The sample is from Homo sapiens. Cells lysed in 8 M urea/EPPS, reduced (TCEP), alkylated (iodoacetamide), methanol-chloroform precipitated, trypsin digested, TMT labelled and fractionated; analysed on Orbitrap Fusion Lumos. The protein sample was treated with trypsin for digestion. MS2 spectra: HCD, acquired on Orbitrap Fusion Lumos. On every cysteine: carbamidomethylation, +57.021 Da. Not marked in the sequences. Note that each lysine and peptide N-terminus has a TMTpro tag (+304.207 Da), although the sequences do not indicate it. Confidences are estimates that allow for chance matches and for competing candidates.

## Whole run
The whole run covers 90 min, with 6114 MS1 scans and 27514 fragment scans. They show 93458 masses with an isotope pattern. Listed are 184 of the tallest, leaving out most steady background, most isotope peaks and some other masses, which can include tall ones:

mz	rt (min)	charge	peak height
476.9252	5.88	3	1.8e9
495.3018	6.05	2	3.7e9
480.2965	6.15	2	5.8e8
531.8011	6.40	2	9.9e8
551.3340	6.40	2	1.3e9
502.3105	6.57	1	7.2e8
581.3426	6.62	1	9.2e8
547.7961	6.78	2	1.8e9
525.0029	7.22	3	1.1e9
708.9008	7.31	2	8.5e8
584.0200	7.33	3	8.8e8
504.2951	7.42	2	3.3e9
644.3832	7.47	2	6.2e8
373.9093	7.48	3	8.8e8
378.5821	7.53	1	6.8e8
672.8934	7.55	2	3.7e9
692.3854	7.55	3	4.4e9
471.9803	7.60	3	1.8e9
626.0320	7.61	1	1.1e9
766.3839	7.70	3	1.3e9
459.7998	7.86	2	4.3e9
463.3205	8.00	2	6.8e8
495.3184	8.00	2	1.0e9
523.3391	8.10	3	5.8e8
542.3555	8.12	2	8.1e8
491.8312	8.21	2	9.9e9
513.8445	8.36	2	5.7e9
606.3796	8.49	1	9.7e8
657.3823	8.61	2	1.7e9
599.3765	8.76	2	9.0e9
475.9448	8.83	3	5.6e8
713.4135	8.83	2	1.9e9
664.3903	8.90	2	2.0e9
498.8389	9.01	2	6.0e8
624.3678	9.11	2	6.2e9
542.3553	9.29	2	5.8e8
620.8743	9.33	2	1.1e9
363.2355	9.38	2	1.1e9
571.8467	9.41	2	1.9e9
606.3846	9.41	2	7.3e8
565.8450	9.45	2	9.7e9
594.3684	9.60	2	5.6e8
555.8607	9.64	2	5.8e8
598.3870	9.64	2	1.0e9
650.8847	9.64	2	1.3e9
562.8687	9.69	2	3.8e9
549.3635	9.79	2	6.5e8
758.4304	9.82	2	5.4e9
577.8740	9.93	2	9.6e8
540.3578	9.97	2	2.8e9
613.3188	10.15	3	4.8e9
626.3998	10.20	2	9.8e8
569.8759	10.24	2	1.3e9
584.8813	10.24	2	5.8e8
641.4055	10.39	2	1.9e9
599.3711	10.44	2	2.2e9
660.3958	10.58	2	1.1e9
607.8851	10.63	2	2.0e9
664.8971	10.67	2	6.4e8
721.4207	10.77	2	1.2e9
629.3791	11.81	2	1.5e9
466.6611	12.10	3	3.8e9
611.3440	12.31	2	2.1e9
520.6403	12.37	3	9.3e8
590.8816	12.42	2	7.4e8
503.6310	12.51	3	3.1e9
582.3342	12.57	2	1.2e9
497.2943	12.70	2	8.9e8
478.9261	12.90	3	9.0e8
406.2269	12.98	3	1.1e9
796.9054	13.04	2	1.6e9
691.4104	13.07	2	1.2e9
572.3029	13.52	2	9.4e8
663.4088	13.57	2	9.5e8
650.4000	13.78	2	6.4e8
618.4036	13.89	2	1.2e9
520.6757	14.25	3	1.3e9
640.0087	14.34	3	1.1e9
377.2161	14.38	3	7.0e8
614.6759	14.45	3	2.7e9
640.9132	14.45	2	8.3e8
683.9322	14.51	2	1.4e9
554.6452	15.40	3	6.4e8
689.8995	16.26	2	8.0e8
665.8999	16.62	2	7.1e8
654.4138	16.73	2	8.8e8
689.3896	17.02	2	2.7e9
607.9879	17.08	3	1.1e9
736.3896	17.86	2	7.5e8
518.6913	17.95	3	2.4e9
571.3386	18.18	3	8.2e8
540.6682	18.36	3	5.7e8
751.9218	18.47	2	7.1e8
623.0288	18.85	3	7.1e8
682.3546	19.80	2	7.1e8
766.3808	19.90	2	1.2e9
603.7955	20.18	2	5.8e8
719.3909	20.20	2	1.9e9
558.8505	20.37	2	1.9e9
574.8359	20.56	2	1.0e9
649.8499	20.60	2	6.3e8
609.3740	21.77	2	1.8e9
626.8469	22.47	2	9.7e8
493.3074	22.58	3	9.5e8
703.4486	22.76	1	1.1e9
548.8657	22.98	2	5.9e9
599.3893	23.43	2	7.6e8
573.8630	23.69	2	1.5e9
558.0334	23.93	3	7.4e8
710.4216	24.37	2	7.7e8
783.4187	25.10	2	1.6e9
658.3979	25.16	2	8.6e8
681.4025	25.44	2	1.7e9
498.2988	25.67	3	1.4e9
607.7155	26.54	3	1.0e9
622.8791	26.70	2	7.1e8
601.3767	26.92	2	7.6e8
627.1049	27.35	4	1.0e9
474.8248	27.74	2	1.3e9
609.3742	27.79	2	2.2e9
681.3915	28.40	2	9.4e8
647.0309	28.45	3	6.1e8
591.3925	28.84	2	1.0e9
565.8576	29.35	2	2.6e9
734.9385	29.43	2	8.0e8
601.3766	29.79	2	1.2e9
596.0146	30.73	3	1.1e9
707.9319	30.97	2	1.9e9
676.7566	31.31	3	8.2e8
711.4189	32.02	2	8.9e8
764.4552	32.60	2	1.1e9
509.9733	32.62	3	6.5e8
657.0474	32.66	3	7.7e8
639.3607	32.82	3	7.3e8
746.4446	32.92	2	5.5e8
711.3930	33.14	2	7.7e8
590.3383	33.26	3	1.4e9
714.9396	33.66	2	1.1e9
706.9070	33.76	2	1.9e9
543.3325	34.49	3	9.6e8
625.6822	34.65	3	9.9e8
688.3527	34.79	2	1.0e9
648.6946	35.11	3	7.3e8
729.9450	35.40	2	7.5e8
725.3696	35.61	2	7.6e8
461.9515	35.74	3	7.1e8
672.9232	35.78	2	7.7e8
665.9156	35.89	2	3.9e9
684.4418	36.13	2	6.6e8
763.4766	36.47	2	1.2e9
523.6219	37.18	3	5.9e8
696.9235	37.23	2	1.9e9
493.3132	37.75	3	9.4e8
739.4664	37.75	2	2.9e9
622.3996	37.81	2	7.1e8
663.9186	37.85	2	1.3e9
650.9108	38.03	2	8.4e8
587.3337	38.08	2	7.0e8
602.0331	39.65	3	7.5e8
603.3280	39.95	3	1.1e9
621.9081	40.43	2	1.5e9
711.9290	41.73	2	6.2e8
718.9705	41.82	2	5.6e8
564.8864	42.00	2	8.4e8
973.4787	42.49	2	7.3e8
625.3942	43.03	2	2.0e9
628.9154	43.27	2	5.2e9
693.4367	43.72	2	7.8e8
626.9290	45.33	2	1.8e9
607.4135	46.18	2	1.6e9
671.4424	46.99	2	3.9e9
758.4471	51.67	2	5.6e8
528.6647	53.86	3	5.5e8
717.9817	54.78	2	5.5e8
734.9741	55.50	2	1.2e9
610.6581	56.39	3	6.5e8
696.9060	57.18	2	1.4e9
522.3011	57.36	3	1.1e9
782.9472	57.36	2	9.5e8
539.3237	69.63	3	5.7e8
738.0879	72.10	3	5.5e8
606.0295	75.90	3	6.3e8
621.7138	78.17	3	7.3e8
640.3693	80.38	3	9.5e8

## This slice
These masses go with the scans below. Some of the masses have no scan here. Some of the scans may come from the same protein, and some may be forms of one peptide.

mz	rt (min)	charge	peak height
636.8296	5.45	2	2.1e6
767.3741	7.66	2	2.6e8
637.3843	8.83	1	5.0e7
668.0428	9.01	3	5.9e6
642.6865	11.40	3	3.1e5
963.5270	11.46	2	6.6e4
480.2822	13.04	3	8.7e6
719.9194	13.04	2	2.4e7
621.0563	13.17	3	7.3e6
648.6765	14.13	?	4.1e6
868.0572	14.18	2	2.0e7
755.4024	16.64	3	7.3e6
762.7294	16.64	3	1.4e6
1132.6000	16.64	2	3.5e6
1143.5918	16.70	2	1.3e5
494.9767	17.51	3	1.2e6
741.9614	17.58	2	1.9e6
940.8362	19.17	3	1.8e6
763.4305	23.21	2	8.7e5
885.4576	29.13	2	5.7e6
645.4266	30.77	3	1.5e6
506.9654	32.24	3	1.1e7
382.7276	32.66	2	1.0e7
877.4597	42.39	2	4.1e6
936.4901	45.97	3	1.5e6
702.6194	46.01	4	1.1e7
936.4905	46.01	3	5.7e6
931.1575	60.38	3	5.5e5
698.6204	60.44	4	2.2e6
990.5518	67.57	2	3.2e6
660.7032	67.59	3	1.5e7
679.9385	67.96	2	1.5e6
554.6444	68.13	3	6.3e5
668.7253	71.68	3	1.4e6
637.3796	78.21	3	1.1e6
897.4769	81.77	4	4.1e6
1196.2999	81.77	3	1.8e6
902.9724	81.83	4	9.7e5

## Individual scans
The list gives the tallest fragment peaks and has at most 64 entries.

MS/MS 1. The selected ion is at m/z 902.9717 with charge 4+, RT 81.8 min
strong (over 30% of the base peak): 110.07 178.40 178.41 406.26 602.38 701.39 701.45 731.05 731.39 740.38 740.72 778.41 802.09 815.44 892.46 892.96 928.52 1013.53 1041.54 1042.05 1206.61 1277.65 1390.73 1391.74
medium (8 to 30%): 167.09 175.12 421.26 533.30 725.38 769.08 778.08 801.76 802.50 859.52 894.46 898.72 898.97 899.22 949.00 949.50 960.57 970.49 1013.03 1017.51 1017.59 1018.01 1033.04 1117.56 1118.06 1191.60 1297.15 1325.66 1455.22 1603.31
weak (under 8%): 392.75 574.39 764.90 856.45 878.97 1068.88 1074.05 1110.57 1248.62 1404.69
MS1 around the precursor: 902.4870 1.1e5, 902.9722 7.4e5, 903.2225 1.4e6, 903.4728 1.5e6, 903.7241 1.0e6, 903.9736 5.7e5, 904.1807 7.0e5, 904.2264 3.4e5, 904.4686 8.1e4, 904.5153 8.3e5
Peptide call: TPVVTGTGPNFSLGELQGHLAYDLNPASTGLR, carrying a sodium ion in place of a proton (+21.982 Da) at an undetermined site - strong, 90%
From: Nuclear factor 1 C-type (NFIC, P08651)
Peaks accounted for:
* 110.07 = imm. H
* 175.12 = y1
* 406.26 = b1
* 533.30 = y5
* 574.39 = a3
* 602.38 = b3
* 701.39 = y7
* 701.45 = b4
* 802.50 = b5
* 815.44 = y8
* 859.52 = b6
* 898.72 = parent-NH3++++
* 898.97 = parent-NH3++++ isotope
* 899.22 = parent-NH3++++ 2nd isotope
* 928.52 = y9
* 960.57 = b7
* 1017.51 = y19++
* 1017.59 = b8
* 1018.01 = y19++ isotope
* 1074.05 = y20++
* 1117.56 = y21++
* 1118.06 = y21++ isotope
* 1206.61 = y11
* 1277.65 = y12
* 1390.73 = y13
* 1391.74 = y13 isotope

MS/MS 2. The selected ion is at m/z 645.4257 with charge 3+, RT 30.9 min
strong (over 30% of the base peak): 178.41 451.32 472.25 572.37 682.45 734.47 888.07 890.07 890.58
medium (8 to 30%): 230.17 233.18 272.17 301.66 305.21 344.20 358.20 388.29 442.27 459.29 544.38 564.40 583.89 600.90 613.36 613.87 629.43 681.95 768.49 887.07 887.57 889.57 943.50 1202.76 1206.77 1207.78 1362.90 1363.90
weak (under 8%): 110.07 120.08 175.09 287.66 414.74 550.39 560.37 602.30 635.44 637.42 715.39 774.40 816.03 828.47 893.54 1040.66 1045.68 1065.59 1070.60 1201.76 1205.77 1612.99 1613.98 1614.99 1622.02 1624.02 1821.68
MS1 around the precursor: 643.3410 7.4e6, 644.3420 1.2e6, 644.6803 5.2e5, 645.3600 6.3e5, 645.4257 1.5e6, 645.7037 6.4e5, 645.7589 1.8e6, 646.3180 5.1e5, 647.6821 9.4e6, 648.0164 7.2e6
Peptide call: PGIPVKPSVK - very strong, 99%
From: Fibronectin type-III domain-containing protein 3A (FNDC3A, Q9Y2H6)
Peaks accounted for:
* 305.21 = cleaved tag
* 451.32 = y1
* 459.29 = b2
* 544.38 = a3
* 550.39 = y2
* 572.37 = b3
* 583.89 = y5++
* 600.90 = b6++
* 629.43 = int. PVK
* 637.42 = y3
* 681.95 = y7++
* 682.45 = y7++ isotope
* 734.47 = y4
* 768.49 = b5
* 1362.90 = y7
* 1363.90 = y7 isotope

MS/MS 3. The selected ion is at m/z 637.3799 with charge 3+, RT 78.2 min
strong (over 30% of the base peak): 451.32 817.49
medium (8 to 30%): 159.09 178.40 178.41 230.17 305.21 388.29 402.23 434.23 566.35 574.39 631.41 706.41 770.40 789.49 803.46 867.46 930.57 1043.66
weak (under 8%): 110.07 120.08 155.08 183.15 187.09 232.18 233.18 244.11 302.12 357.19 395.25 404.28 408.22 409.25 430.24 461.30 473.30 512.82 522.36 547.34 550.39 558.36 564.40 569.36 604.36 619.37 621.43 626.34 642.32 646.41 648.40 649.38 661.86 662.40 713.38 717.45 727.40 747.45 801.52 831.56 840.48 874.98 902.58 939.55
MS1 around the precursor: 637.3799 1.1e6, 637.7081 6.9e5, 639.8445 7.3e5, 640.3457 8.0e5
Peptide call: VGIGWLIPGM(+15.99)DK - strong, 90%
From: Peptidyl-prolyl cis-trans isomerase FKBP9 (FKBP9, O95302)
Peaks accounted for:
* 155.08 = int. PG
* 159.09 = imm. W
* 244.11 = int. GW
* 302.12 = int. PGM(+15.99)
* 305.21 = cleaved tag
* 357.19 = y3++
* 402.23 = y5-CH4SO++
* 404.28 = b1
* 434.23 = y5++
* 451.32 = y1
* 461.30 = b2
* 566.35 = y2
* 574.39 = b3
* 631.41 = b4
* 649.38 = y3-CH4SO
* 706.41 = y4-CH4SO
* 713.38 = y3
* 770.40 = y4
* 789.49 = a5
* 803.46 = y5-CH4SO
* 817.49 = b5
* 867.46 = y5
* 902.58 = a6
* 930.57 = b6
* 1043.66 = b7

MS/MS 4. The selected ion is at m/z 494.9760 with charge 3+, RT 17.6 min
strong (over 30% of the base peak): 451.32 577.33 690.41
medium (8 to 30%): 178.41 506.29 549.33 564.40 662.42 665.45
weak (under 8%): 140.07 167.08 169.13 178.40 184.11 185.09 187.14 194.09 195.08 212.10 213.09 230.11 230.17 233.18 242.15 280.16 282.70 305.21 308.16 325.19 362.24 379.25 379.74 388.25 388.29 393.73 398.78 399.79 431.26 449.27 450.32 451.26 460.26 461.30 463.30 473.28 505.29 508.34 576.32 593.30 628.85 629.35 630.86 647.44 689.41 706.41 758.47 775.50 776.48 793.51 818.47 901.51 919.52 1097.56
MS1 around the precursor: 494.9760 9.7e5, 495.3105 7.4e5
Peptide call: GSGAIQTIK - very strong, 99%
From: Cyclin-dependent kinase inhibitor 3 (CDKN3, Q16667)
Peaks accounted for:
* 212.10 = int. QT-H2O
* 230.11 = int. QT
* 242.15 = int. IQ
* 282.70 = y2++
* 305.21 = cleaved tag
* 362.24 = b1
* 388.25 = y4-H2O++
* 431.26 = b2-H2O
* 449.27 = b2
* 451.32 = y1
* 506.29 = b3
* 549.33 = a4
* 564.40 = y2
* 577.33 = b4
* 647.44 = y3-H2O
* 662.42 = a5
* 665.45 = y3
* 690.41 = b5
* 775.50 = y4-H2O
* 776.48 = y4-NH3
* 793.51 = y4
* 818.47 = b6
* 901.51 = b7-H2O
* 919.52 = b7

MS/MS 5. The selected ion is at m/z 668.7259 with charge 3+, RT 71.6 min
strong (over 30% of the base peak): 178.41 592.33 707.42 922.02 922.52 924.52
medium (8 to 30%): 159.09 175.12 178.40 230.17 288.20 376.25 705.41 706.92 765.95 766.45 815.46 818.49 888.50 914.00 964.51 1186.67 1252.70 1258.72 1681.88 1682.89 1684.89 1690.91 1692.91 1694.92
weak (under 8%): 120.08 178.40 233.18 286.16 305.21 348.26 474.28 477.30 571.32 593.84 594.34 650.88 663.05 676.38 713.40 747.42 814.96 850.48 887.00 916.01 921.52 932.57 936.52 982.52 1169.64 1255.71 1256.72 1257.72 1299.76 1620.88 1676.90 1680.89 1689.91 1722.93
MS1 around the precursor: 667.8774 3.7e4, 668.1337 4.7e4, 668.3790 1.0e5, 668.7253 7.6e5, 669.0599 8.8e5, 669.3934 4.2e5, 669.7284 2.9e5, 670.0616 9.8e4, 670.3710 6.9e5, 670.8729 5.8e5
Peptide call: no peptide assigned

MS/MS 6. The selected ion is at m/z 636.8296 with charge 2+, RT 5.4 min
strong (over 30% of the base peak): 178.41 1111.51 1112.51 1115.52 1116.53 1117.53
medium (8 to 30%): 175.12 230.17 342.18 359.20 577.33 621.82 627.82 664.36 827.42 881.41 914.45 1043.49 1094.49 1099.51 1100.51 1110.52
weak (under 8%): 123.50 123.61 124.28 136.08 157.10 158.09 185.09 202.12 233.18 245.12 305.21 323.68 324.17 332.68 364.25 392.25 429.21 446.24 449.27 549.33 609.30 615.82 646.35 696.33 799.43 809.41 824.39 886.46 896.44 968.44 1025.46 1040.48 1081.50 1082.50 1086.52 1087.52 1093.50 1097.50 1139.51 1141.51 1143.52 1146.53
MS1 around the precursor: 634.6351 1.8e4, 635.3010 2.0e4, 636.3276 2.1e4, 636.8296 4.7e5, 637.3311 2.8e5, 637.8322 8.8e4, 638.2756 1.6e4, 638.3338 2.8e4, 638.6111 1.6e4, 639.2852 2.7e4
Peptide call: SGQSYSPSR - very strong, 99%
From: ATPase WRNIP1 (WRNIP1, Q96S55)
Peaks accounted for:
* 136.08 = imm. Y
* 158.09 = y1-NH3
* 175.12 = y1
* 245.12 = y2-NH3
* 305.21 = cleaved tag
* 342.18 = y3-NH3
* 359.20 = y3
* 364.25 = a1
* 392.25 = b1
* 429.21 = y4-NH3
* 446.24 = y4
* 449.27 = b2
* 549.33 = a3
* 577.33 = b3
* 609.30 = y5
* 627.82 = parent-H2O++
* 646.35 = b4-H2O
* 664.36 = b4
* 696.33 = y6
* 799.43 = a5
* 809.41 = b5-H2O
* 824.39 = y7
* 827.42 = b5
* 881.41 = y8
* 886.46 = a6
* 896.44 = b6-H2O
* 914.45 = b6

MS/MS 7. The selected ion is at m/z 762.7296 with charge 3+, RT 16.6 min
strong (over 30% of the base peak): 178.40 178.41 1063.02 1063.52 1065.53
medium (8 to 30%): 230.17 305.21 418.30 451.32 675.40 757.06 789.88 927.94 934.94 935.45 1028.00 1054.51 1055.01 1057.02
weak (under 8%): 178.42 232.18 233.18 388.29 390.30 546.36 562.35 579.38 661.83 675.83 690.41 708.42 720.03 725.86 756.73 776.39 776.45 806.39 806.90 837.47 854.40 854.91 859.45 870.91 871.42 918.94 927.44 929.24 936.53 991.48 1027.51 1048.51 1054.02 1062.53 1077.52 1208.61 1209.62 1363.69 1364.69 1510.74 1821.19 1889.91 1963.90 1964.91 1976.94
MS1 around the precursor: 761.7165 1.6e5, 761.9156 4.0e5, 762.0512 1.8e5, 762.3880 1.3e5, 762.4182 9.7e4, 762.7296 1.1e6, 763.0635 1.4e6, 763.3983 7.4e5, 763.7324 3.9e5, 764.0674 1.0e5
Peptide call: LQETSSQSYVEEQK with a sodium ion in place of a proton (+21.982 Da); the site is not settled - strong, 90%
From: Protein KRI1 homolog (KRI1, Q8N9T8)
Peaks accounted for:
* 305.21 = cleaved tag
* 390.30 = a1
* 418.30 = b1
* 451.32 = y1
* 546.36 = b2
* 562.35 = y2-NH3
* 579.38 = y2
* 675.40 = b3
* 690.41 = y3-H2O
* 708.42 = y3
* 756.73 = parent-H2O+++
* 757.06 = parent-NH3+++
* 776.45 = b4
* 806.39 = y11++
* 806.90 = y11++ isotope
* 859.45 = y4
* 870.91 = y12++
* 871.42 = y12++ isotope
* 934.94 = y13++
* 935.45 = y13++ isotope
* 1208.61 = y7
* 1209.62 = y7 isotope
* 1510.74 = y10

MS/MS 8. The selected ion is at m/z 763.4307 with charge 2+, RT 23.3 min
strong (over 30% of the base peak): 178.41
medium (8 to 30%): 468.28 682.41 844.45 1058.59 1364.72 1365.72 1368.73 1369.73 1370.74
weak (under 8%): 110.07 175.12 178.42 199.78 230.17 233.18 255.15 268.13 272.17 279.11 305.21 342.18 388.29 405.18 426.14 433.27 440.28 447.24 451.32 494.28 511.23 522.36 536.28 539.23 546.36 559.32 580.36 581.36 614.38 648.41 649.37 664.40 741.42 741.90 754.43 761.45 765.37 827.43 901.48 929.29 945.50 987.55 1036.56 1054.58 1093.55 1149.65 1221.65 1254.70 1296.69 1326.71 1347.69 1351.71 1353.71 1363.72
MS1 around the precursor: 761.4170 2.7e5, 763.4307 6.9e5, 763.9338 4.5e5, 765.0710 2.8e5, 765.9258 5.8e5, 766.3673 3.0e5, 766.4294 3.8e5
Peptide call: YITPSTSLSPR - very strong, 99%
From: YLP motif-containing protein 1 (YLPM1, P49750)
Peaks accounted for:
* 175.12 = y1
* 255.15 = y2-NH3
* 272.17 = y2
* 305.21 = cleaved tag
* 342.18 = y3-NH3
* 440.28 = a1
* 468.28 = b1
* 559.32 = y5
* 581.36 = b2
* 664.40 = b3-H2O
* 682.41 = b3
* 754.43 = parent-H2O++
* 761.45 = b4-H2O
* 827.43 = y8-NH3
* 844.45 = y8
* 945.50 = y9
* 1036.56 = b7-H2O
* 1054.58 = b7
* 1058.59 = y10
* 1149.65 = b8-H2O
* 1254.70 = b9

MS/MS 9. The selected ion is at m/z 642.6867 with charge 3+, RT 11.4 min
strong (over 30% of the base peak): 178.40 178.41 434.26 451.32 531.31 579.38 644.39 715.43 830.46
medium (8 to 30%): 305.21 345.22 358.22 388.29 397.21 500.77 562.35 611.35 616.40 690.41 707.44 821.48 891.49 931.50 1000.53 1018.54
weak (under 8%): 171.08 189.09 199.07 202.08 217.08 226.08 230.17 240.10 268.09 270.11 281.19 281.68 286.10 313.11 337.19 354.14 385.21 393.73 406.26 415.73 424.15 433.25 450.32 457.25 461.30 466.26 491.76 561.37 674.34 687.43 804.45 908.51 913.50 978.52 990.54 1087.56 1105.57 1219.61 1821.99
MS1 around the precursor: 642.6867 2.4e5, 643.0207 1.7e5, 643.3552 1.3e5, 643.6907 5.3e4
Peptide call: EPLADTSSNQQK - very strong, 99%
From: YLP motif-containing protein 1 (YLPM1, P49750)
Peaks accounted for:
* 171.08 = int. TS-H2O
* 189.09 = int. TS
* 199.07 = int. DT-H2O
* 202.08 = int. SN
* 217.08 = int. DT
* 281.68 = y2-NH3++
* 305.21 = cleaved tag
* 397.21 = int. PLAD
* 406.26 = a1
* 434.26 = b1
* 451.32 = y1
* 531.31 = b2
* 561.37 = y2-H2O
* 562.35 = y2-NH3
* 579.38 = y2
* 616.40 = a3
* 644.39 = b3
* 687.43 = a4
* 690.41 = y3-NH3
* 707.44 = y3
* 715.43 = b4
* 804.45 = y4-NH3
* 821.48 = y4
* 830.46 = b5
* 891.49 = y5-NH3
* 908.51 = y5
* 913.50 = b6-H2O
* 931.50 = b6
* 978.52 = y6-NH3
* 990.54 = a7
* 1000.53 = b7-H2O
* 1018.54 = b7
* 1087.56 = b8-H2O
* 1105.57 = b8
* 1219.61 = b9

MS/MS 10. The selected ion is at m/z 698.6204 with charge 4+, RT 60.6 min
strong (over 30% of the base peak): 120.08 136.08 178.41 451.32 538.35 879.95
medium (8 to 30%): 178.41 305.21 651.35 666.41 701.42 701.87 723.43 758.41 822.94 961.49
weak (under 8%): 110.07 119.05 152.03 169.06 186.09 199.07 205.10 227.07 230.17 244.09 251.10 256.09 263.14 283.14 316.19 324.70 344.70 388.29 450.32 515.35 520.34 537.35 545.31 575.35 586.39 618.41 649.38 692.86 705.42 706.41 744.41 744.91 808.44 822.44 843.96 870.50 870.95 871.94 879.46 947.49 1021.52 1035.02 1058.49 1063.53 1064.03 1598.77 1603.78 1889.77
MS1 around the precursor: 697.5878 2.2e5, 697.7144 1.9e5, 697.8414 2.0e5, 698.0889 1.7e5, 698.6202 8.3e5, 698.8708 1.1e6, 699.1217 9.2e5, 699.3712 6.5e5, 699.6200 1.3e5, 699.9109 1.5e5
Peptide call: PLADTMRPDTLQDYFGQSK - very strong, 99%
From: ATPase WRNIP1 (WRNIP1, Q96S55)
Peaks accounted for:
* 120.08 = imm. F
* 136.08 = imm. Y
* 186.09 = int. GQ
* 205.10 = int. FG
* 244.09 = int. QD
* 305.21 = cleaved tag
* 324.70 = y3-H2O++
* 451.32 = y1
* 515.35 = b2
* 520.34 = y2-H2O
* 538.35 = y2
* 545.31 = b7++
* 586.39 = b3
* 649.38 = y3-NH3
* 651.35 = b9++
* 666.41 = y3
* 692.86 = b10-H2O++
* 701.42 = b4
* 701.87 = b10++
* 705.42 = y4-H2O
* 706.41 = y4-NH3
* 723.43 = y4
* 758.41 = b11++
* 822.44 = b12++
* 822.94 = b12++ isotope
* 870.50 = y5
* 870.95 = b13-H2O++
* 879.95 = b13++
* 961.49 = b14++
* 1035.02 = b15++
* 1063.53 = b16++
* 1064.03 = b16++ isotope

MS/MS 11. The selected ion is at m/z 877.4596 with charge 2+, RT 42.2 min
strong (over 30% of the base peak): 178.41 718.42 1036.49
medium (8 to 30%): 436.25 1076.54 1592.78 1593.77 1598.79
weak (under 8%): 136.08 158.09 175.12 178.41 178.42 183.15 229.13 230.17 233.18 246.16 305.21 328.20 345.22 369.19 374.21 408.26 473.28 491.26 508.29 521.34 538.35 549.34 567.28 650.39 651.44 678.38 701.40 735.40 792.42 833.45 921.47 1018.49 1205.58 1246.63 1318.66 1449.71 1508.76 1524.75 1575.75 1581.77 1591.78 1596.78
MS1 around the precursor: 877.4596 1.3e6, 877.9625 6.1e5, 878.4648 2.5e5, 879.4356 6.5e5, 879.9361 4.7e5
Peptide call: MLEGGEDPLYVAR - very strong, 99%
From: ATPase WRNIP1 (WRNIP1, Q96S55)
Peaks accounted for:
* 136.08 = imm. Y
* 158.09 = y1-NH3
* 175.12 = y1
* 229.13 = y2-NH3
* 246.16 = y2
* 305.21 = cleaved tag
* 328.20 = y3-NH3
* 345.22 = y3
* 374.21 = int. PLY
* 408.26 = a1
* 436.25 = b1
* 473.28 = int. PLYV
* 491.26 = y4-NH3
* 508.29 = y4
* 521.34 = a2
* 549.34 = b2
* 650.39 = a3
* 678.38 = b3
* 701.40 = y6-NH3
* 718.42 = y6
* 735.40 = b4
* 792.42 = b5
* 833.45 = y7
* 921.47 = b6
* 1018.49 = b7-H2O
* 1036.49 = b7
* 1076.54 = y10
* 1205.58 = y11
* 1246.63 = b9
* 1318.66 = y12
* 1508.76 = b11

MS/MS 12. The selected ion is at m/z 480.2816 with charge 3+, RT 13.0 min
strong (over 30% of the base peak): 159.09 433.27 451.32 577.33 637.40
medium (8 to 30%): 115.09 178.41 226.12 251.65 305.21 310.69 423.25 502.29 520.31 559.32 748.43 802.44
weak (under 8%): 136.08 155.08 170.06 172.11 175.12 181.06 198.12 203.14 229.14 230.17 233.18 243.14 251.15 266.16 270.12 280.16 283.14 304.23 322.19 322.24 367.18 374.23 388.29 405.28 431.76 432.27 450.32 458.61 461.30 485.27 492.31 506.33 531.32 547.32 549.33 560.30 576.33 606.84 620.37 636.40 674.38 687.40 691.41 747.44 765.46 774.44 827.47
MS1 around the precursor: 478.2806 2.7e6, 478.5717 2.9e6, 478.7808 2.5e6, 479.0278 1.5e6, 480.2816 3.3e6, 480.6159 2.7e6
Peptide call: QSGPQWK - very strong, 99%
From: YLP motif-containing protein 1 (YLPM1, P49750)
Peaks accounted for:
* 155.08 = int. GP
* 159.09 = imm. W
* 198.12 = int. PQ-CO
* 226.12 = int. PQ
* 283.14 = int. GPQ
* 305.21 = cleaved tag
* 310.69 = y2-NH3++
* 405.28 = a1
* 423.25 = y4-NH3++
* 431.76 = y4++
* 433.27 = b1
* 451.32 = y1
* 492.31 = a2
* 502.29 = b2-H2O
* 520.31 = b2
* 549.33 = a3
* 559.32 = b3-H2O
* 560.30 = b3-NH3
* 577.33 = b3
* 620.37 = y2-NH3
* 637.40 = y2
* 674.38 = b4
* 747.44 = y3-H2O
* 748.43 = y3-NH3
* 765.46 = y3
* 774.44 = a5
* 802.44 = b5

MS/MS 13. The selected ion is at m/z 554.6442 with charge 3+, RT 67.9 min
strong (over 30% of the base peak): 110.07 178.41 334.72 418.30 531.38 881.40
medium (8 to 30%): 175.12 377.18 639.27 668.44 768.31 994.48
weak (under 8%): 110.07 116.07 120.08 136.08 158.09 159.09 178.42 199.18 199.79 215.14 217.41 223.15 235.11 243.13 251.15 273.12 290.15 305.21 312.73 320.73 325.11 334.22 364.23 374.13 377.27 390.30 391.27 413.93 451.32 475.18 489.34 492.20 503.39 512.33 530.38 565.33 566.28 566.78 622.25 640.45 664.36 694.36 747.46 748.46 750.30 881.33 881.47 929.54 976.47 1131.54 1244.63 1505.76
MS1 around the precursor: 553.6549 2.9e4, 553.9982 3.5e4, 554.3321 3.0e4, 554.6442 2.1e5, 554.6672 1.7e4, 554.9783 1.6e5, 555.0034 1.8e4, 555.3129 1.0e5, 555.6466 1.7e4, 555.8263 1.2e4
Peptide call: LLHILEFDSDR - very strong, 99%
From: Phospholipid-transporting ATPase IF (ATP11B, Q9Y2G3)
Peaks accounted for:
* 110.07 = imm. H
* 120.08 = imm. F
* 158.09 = y1-NH3
* 175.12 = y1
* 215.14 = int. LE-CO
* 223.15 = int. LH-CO
* 243.13 = int. LE
* 251.15 = int. LH
* 273.12 = y2-NH3
* 290.15 = y2
* 305.21 = cleaved tag
* 334.72 = b3++
* 364.23 = int. LHI
* 377.18 = y3
* 390.30 = a1
* 391.27 = b4++
* 418.30 = b1
* 475.18 = y4-NH3
* 492.20 = y4
* 503.39 = a2
* 512.33 = b6++
* 531.38 = b2
* 566.28 = y9++
* 566.78 = y9++ isotope
* 622.25 = y5-NH3
* 639.27 = y5
* 640.45 = a3
* 668.44 = b3
* 750.30 = y6-H2O
* 768.31 = y6
* 881.40 = y7
* 976.47 = y8-H2O
* 994.48 = y8
* 1131.54 = y9
* 1244.63 = y10

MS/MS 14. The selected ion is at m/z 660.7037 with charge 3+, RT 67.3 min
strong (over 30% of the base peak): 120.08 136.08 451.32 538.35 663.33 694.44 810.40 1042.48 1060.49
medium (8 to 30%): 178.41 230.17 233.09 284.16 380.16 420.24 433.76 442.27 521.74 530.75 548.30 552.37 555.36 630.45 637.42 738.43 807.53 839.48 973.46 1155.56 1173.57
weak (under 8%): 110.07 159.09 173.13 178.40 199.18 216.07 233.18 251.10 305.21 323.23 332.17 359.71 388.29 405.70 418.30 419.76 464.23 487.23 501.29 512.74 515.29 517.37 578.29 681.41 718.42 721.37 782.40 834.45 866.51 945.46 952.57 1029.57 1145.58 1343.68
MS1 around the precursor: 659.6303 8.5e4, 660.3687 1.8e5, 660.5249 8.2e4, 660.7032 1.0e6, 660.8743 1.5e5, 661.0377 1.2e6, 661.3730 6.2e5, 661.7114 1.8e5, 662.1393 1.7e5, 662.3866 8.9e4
Peptide call: DQDFYSLLGVSK - very strong, 99%
From: DnaJ homolog subfamily C member 10 (DNAJC10, Q8IXB1)
Peaks accounted for:
* 120.08 = imm. F
* 136.08 = imm. Y
* 233.09 = int. YS-H2O
* 251.10 = int. YS
* 305.21 = cleaved tag
* 420.24 = b1
* 451.32 = y1
* 538.35 = y2
* 548.30 = b2
* 637.42 = y3
* 663.33 = b3
* 694.44 = y4
* 782.40 = a4
* 807.53 = y5
* 810.40 = b4
* 945.46 = a5
* 973.46 = b5
* 1042.48 = b6-H2O
* 1060.49 = b6
* 1145.58 = a7
* 1155.56 = b7-H2O
* 1173.57 = b7
* 1343.68 = b9

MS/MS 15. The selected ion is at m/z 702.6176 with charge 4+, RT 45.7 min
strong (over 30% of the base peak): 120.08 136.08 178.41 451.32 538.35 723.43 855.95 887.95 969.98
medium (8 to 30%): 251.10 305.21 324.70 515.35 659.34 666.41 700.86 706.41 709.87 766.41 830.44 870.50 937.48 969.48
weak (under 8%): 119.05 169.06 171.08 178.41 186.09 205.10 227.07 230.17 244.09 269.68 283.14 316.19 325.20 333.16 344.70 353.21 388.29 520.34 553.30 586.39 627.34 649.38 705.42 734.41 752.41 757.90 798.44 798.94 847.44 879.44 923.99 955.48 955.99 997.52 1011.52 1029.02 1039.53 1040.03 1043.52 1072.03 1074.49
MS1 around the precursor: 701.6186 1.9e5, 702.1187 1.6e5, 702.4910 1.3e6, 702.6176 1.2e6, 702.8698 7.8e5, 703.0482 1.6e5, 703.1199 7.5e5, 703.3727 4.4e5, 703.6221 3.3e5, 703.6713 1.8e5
Relative to scan 10, this peptide measures about 15.99 Da heavier. The peaks in common include scan 10's b2, b3, y1, y2, y3, y4 and y5. Shifted by that mass, divided by the ion's charge: that scan's b7++ to 553.30, b9++ to 659.34, b10++ to 709.87, b11++ to 766.41, b12++ to 830.44.
Peptide call: PLADTM(+15.99)RPDTLQDYFGQSK - very strong, 99%
From: ATPase WRNIP1 (WRNIP1, Q96S55)
Peaks accounted for:
* 120.08 = imm. F
* 136.08 = imm. Y
* 186.09 = int. GQ
* 205.10 = int. FG
* 244.09 = int. QD
* 269.68 = y2++
* 305.21 = cleaved tag
* 324.70 = y3-H2O++
* 325.20 = y3-NH3++
* 333.16 = int. FGQ
* 353.21 = y4-H2O++
* 451.32 = y1
* 515.35 = b2
* 520.34 = y2-H2O
* 538.35 = y2
* 553.30 = b7++
* 586.39 = b3
* 649.38 = y3-NH3
* 659.34 = b9++
* 666.41 = y3
* 700.86 = b10-H2O++
* 705.42 = y4-H2O
* 706.41 = y4-NH3
* 709.87 = b10++
* 723.43 = y4
* 757.90 = b11-NH3++
* 766.41 = b11++
* 830.44 = b12++
* 870.50 = y5
* 879.44 = b13-NH3++
* 887.95 = b13++
* 969.48 = b14++
* 969.98 = b14++ isotope

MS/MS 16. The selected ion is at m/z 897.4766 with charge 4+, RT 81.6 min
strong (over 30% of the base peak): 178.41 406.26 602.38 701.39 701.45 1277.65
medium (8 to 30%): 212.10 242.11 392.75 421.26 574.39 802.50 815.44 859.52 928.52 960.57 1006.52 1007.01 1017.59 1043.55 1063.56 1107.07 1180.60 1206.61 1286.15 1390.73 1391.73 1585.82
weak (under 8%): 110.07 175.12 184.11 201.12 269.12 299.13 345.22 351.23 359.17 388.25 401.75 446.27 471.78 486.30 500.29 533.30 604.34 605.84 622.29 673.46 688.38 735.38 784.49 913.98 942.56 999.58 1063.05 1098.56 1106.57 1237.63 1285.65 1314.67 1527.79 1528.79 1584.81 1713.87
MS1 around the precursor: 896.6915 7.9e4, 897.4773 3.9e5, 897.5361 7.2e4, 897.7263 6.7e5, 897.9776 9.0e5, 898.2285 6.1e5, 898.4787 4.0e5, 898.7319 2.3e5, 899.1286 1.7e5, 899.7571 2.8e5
Compared with scan 1, this peptide measures about 21.98 Da lighter. Recurring here: that scan's y1, y5, y7, y8, y9, y11, y12 and y13. Moved by the same mass, divided by the ion's charge: that scan's y19++ to 1006.52, y20++ to 1063.05, y21++ to 1106.57.
Peptide call: TPVVTGTGPNFSLGELQGHLAYDLNPASTGLR - very strong, 99%
From: Nuclear factor 1 C-type (NFIC, P08651)
Peaks accounted for:
* 110.07 = imm. H
* 175.12 = y1
* 184.11 = int. PN-CO
* 201.12 = int. VT
* 212.10 = int. PN
* 269.12 = int. GPN
* 345.22 = y3
* 359.17 = int. PNF
* 406.26 = b1
* 446.27 = y4
* 533.30 = y5
* 574.39 = a3
* 602.38 = b3
* 604.34 = y6
* 673.46 = a4
* 701.39 = y7
* 701.45 = b4
* 784.49 = b5-H2O
* 802.50 = b5
* 815.44 = y8
* 859.52 = b6
* 928.52 = y9
* 942.56 = b7-H2O
* 960.57 = b7
* 999.58 = b8-H2O
* 1006.52 = y19++
* 1017.59 = b8
* 1043.55 = y10
* 1063.05 = y20++
* 1106.57 = y21++
* 1206.61 = y11
* 1277.65 = y12
* 1285.65 = y24++
* 1286.15 = y24++ isotope
* 1390.73 = y13
* 1391.73 = y13 isotope
* 1527.79 = y14
* 1528.79 = y14 isotope
* 1584.81 = y15
* 1585.82 = y15 isotope

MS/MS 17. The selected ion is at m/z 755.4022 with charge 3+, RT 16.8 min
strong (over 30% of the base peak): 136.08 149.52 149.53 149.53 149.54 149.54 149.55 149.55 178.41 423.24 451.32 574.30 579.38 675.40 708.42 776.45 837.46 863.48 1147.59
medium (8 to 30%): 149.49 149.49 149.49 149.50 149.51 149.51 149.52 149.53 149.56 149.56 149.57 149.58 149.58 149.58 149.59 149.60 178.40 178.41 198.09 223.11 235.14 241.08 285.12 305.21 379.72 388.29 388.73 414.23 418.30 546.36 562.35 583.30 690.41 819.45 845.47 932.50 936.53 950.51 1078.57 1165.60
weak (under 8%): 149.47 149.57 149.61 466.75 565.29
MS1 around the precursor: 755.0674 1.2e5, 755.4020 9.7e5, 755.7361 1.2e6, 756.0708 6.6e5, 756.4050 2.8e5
Relative to scan 7, this peptide measures about 21.98 Da lighter. Shared peaks include scan 7's b1, b2, b3, b4, y1, y2 and y3. Moved by the same mass: that scan's y4 to 837.46.
Peptide call: LQETSSQSYVEEQK - very strong, 99%
From: Protein KRI1 homolog (KRI1, Q8N9T8)
Peaks accounted for:
* 136.08 = imm. Y
* 305.21 = cleaved tag
* 418.30 = b1
* 451.32 = y1
* 546.36 = b2
* 562.35 = y2-NH3
* 579.38 = y2
* 675.40 = b3
* 690.41 = y3-H2O
* 708.42 = y3
* 776.45 = b4
* 819.45 = y4-H2O
* 837.46 = y4
* 845.47 = b5-H2O
* 863.48 = b5
* 932.50 = b6-H2O
* 936.53 = y5
* 950.51 = b6
* 1078.57 = b7
* 1147.59 = b8-H2O
* 1165.60 = b8

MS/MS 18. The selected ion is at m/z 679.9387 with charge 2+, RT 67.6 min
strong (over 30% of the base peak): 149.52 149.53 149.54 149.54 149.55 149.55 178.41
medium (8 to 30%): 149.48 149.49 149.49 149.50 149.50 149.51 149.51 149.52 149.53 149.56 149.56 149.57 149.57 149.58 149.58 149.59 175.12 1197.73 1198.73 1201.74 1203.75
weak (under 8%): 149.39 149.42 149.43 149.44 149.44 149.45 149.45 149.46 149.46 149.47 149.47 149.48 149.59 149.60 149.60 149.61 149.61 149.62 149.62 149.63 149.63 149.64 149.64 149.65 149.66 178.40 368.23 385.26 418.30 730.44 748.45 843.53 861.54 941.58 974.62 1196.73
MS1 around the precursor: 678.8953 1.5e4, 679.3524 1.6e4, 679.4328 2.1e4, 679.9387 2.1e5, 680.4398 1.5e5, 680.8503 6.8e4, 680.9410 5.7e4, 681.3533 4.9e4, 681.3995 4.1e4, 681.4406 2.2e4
Peptide call: LGSVSLIPLR - strong, 90%
From: Arf-GAP with Rho-GAP domain, ANK repeat and PH domain-containing protein 1 (ARAP1, Q96P48)
Peaks accounted for:
* 175.12 = y1
* 368.23 = y3-NH3
* 385.26 = y3
* 418.30 = b1
* 730.44 = b5-H2O
* 748.45 = b5
* 843.53 = b6-H2O
* 861.54 = b6
* 941.58 = y9
* 974.62 = b7

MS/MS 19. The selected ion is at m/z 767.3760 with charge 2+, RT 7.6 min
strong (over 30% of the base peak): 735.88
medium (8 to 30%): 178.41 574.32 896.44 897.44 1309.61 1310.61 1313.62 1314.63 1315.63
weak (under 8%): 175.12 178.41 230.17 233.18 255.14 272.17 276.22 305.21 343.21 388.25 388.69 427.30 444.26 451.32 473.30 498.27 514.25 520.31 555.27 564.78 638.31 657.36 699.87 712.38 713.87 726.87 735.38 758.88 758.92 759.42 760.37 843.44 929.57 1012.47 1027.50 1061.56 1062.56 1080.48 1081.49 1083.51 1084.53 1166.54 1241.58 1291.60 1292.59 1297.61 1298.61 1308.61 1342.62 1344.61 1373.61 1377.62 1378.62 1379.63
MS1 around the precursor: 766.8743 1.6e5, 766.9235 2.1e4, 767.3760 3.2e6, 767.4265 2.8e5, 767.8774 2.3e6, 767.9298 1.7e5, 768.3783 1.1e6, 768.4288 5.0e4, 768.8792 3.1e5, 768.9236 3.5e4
Peptide call: M(+15.99)ADHWETAPR - strong, 90%
From: YLP motif-containing protein 1 (YLPM1, P49750)
Peaks accounted for:
* 175.12 = y1
* 255.14 = y2-NH3
* 272.17 = y2
* 305.21 = cleaved tag
* 343.21 = y3
* 444.26 = y4
* 574.32 = b3-CH4SO
* 638.31 = b3
* 735.38 = parent-CH4SO++
* 896.44 = y7

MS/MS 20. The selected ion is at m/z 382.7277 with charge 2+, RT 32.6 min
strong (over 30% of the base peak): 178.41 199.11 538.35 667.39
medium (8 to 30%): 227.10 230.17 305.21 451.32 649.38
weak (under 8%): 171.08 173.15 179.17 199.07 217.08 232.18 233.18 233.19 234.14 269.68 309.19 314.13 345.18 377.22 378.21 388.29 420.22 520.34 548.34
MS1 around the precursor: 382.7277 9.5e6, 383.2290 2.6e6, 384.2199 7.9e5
Peptide call: not identified

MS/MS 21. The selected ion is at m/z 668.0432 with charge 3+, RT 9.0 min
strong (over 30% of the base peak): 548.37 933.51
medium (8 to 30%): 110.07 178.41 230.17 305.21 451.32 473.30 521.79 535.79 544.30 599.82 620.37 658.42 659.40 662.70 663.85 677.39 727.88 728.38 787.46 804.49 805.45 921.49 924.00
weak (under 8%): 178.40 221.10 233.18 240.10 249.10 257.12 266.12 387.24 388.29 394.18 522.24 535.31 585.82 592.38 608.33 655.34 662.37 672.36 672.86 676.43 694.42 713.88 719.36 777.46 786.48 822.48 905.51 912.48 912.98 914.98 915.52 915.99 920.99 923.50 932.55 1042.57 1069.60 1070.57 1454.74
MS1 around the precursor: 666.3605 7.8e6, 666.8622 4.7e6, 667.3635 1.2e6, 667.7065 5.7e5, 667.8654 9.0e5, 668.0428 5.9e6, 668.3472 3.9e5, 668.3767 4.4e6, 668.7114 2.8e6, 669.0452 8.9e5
Peptide call: PAFGQQHQQQPK - very strong, 99%
From: YLP motif-containing protein 1 (YLPM1, P49750)
Peaks accounted for:
* 110.07 = imm. H
* 257.12 = int. QQ
* 266.12 = int. QH
* 305.21 = cleaved tag
* 394.18 = int. QQH
* 451.32 = y1
* 473.30 = b2
* 522.24 = int. QQHQ
* 535.31 = y6++
* 535.79 = b7++
* 548.37 = y2
* 592.38 = a3
* 599.82 = b8++
* 620.37 = b3
* 655.34 = b9-NH3++
* 658.42 = y3-H2O
* 659.40 = y3-NH3
* 662.37 = parent-NH3+++
* 662.70 = parent-NH3+++ isotope
* 663.85 = b9++
* 676.43 = y3
* 677.39 = b4
* 719.36 = b10-NH3++
* 727.88 = b10++
* 728.38 = b10++ isotope
* 777.46 = a5
* 786.48 = y4-H2O
* 787.46 = y4-NH3
* 804.49 = y4
* 805.45 = b5
* 905.51 = a6
* 915.52 = y5-NH3
* 932.55 = y5
* 933.51 = b6
* 1042.57 = a7
* 1069.60 = y6
* 1070.57 = b7
* 1454.74 = b10

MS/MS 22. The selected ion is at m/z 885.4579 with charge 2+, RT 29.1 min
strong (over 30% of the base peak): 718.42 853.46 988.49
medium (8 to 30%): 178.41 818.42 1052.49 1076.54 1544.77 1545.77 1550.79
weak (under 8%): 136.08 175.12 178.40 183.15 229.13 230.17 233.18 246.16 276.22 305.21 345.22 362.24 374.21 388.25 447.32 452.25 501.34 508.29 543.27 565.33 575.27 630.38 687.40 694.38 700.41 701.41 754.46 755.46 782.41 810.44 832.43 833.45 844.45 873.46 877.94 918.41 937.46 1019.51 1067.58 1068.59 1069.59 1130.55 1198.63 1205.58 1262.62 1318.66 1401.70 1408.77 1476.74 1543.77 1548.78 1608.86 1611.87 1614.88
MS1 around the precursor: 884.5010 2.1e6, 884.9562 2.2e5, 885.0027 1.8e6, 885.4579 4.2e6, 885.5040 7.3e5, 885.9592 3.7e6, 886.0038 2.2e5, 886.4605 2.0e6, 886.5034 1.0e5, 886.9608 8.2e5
Relative to scan 11, the neutral mass is about 16.00 Da heavier. Shared peaks include that scan's y2, y3, y4, y6, y7, y10, y11 and y12. Moved by the same mass: that scan's b1 to 452.25, b2 to 565.33, b3 to 694.38, b6 to 937.46, b7 to 1052.49.
Peptide call: M(+15.99)LEGGEDPLYVAR - very strong, 99%
From: ATPase WRNIP1 (WRNIP1, Q96S55)
Peaks accounted for:
* 136.08 = imm. Y
* 175.12 = y1
* 229.13 = y2-NH3
* 246.16 = y2
* 305.21 = cleaved tag
* 345.22 = y3
* 374.21 = int. PLY
* 452.25 = b1
* 501.34 = b2-CH4SO
* 508.29 = y4
* 565.33 = b2
* 630.38 = b3-CH4SO
* 687.40 = b4-CH4SO
* 694.38 = b3
* 718.42 = y6
* 833.45 = y7
* 853.46 = parent-CH4SO++
* 873.46 = b6-CH4SO
* 937.46 = b6
* 988.49 = b7-CH4SO
* 1019.51 = y9
* 1052.49 = b7
* 1076.54 = y10
* 1198.63 = b9-CH4SO
* 1205.58 = y11
* 1262.62 = b9
* 1318.66 = y12

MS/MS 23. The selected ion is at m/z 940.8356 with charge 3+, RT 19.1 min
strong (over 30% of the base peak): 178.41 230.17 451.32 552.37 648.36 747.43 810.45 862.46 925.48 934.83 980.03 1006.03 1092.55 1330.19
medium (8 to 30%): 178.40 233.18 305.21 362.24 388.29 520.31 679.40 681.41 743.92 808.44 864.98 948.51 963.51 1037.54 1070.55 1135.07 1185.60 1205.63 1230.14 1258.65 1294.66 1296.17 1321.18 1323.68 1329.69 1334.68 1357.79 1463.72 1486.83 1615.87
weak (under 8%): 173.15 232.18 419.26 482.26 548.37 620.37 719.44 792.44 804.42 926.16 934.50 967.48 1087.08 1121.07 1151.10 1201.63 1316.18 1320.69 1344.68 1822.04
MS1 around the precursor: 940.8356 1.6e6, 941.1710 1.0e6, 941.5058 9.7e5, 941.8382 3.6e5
Peptide call: GGTQVDTEIEEKDEETK - very strong, 99%
From: Fibronectin type-III domain-containing protein 3A (FNDC3A, Q9Y2H6)
Peaks accounted for:
* 305.21 = cleaved tag
* 362.24 = b1
* 419.26 = b2
* 451.32 = y1
* 520.31 = b3
* 552.37 = y2
* 620.37 = a4
* 648.36 = b4
* 679.40 = y6++
* 681.41 = y3
* 719.44 = a5
* 743.92 = y7++
* 747.43 = b5
* 792.44 = y4-H2O
* 808.44 = y8++
* 810.45 = y4
* 862.46 = b6
* 864.98 = y9++
* 925.48 = y5
* 934.83 = parent-H2O+++
* 948.51 = b12++
* 963.51 = b7
* 980.03 = y11++
* 1006.03 = b13++
* 1037.54 = y12++
* 1070.55 = b14++
* 1087.08 = y13++
* 1092.55 = b8
* 1135.07 = b15++
* 1151.10 = y14++
* 1185.60 = b16++
* 1201.63 = y15++
* 1205.63 = b9
* 1230.14 = y16++
* 1334.68 = b10
* 1357.79 = y6
* 1463.72 = b11
* 1486.83 = y7
* 1615.87 = y8

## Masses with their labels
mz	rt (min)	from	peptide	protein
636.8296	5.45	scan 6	SGQSYSPSR	WRNIP1
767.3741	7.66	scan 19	M(+15.99)ADHWETAPR	YLPM1
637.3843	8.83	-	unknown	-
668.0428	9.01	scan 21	PAFGQQHQQQPK	YLPM1
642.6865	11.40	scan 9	EPLADTSSNQQK	YLPM1
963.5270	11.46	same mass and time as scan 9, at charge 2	EPLADTSSNQQK	YLPM1
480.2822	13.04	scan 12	QSGPQWK	YLPM1
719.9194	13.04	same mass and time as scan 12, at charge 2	QSGPQWK	YLPM1
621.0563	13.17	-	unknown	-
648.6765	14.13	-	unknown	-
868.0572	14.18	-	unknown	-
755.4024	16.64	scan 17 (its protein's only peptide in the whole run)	LQETSSQSYVEEQK	KRI1 (rests on one peptide)
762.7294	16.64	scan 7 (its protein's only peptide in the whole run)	LQETSSQSYVEEQK with a sodium ion in place of a proton (+21.982 Da); the site is not settled	KRI1 (rests on one peptide)
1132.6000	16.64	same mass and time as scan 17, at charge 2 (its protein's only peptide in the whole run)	LQETSSQSYVEEQK	KRI1 (rests on one peptide)
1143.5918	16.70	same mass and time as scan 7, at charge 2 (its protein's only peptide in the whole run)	LQETSSQSYVEEQK + a sodium ion in place of a proton (+21.982 Da) (site open)	KRI1 (rests on one peptide)
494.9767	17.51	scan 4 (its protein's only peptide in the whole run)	GSGAIQTIK	CDKN3 (rests on one peptide)
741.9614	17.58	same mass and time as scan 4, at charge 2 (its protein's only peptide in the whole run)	GSGAIQTIK	CDKN3 (rests on one peptide)
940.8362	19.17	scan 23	GGTQVDTEIEEKDEETK	FNDC3A
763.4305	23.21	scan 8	YITPSTSLSPR	YLPM1
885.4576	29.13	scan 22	M(+15.99)LEGGEDPLYVAR	WRNIP1
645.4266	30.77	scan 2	PGIPVKPSVK	FNDC3A
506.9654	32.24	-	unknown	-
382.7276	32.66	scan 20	unknown	-
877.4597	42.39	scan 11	MLEGGEDPLYVAR	WRNIP1
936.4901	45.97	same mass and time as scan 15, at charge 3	PLADTM(+15.99)RPDTLQDYFGQSK	WRNIP1
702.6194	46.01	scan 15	PLADTM(+15.99)RPDTLQDYFGQSK	WRNIP1
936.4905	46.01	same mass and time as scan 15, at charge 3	PLADTM(+15.99)RPDTLQDYFGQSK	WRNIP1
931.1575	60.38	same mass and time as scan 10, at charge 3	PLADTMRPDTLQDYFGQSK	WRNIP1
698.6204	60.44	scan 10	PLADTMRPDTLQDYFGQSK	WRNIP1
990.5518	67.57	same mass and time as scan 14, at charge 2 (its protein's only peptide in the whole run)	DQDFYSLLGVSK	DNAJC10 (rests on one peptide)
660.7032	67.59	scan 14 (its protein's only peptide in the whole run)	DQDFYSLLGVSK	DNAJC10 (rests on one peptide)
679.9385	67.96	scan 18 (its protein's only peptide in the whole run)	LGSVSLIPLR	ARAP1 (rests on one peptide)
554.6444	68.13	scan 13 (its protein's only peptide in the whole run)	LLHILEFDSDR	ATP11B (rests on one peptide)
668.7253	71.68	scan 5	unknown	-
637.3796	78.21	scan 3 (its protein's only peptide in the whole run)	VGIGWLIPGM(+15.99)DK	FKBP9 (rests on one peptide)
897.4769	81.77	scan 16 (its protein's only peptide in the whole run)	TPVVTGTGPNFSLGELQGHLAYDLNPASTGLR	NFIC (rests on one peptide)
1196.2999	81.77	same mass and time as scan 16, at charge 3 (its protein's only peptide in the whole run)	TPVVTGTGPNFSLGELQGHLAYDLNPASTGLR	NFIC (rests on one peptide)
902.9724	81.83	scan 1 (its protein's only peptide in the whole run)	TPVVTGTGPNFSLGELQGHLAYDLNPASTGLR, carrying a sodium ion in place of a proton (+21.982 Da) at an undetermined site	NFIC (rests on one peptide)

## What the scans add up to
- Scans 2 and 23: 2 peptides of Fibronectin type-III domain-containing protein 3A (FNDC3A, Q9Y2H6). These scans cover residues 244-260 and 564-573 of its 1198 residues.
- Scans 6, 10, 11, 15 and 22: 3 peptides of ATPase WRNIP1 (WRNIP1, Q96S55). These scans cover residues 226-244, 465-473 and 525-537 of its 665 residues.
- Scans 8, 9, 12, 19 and 21: 5 peptides of YLP motif-containing protein 1 (YLPM1, P49750). These scans cover residues 821-838, 842-853, 864-875 and 1983-1992 of its 2146 residues.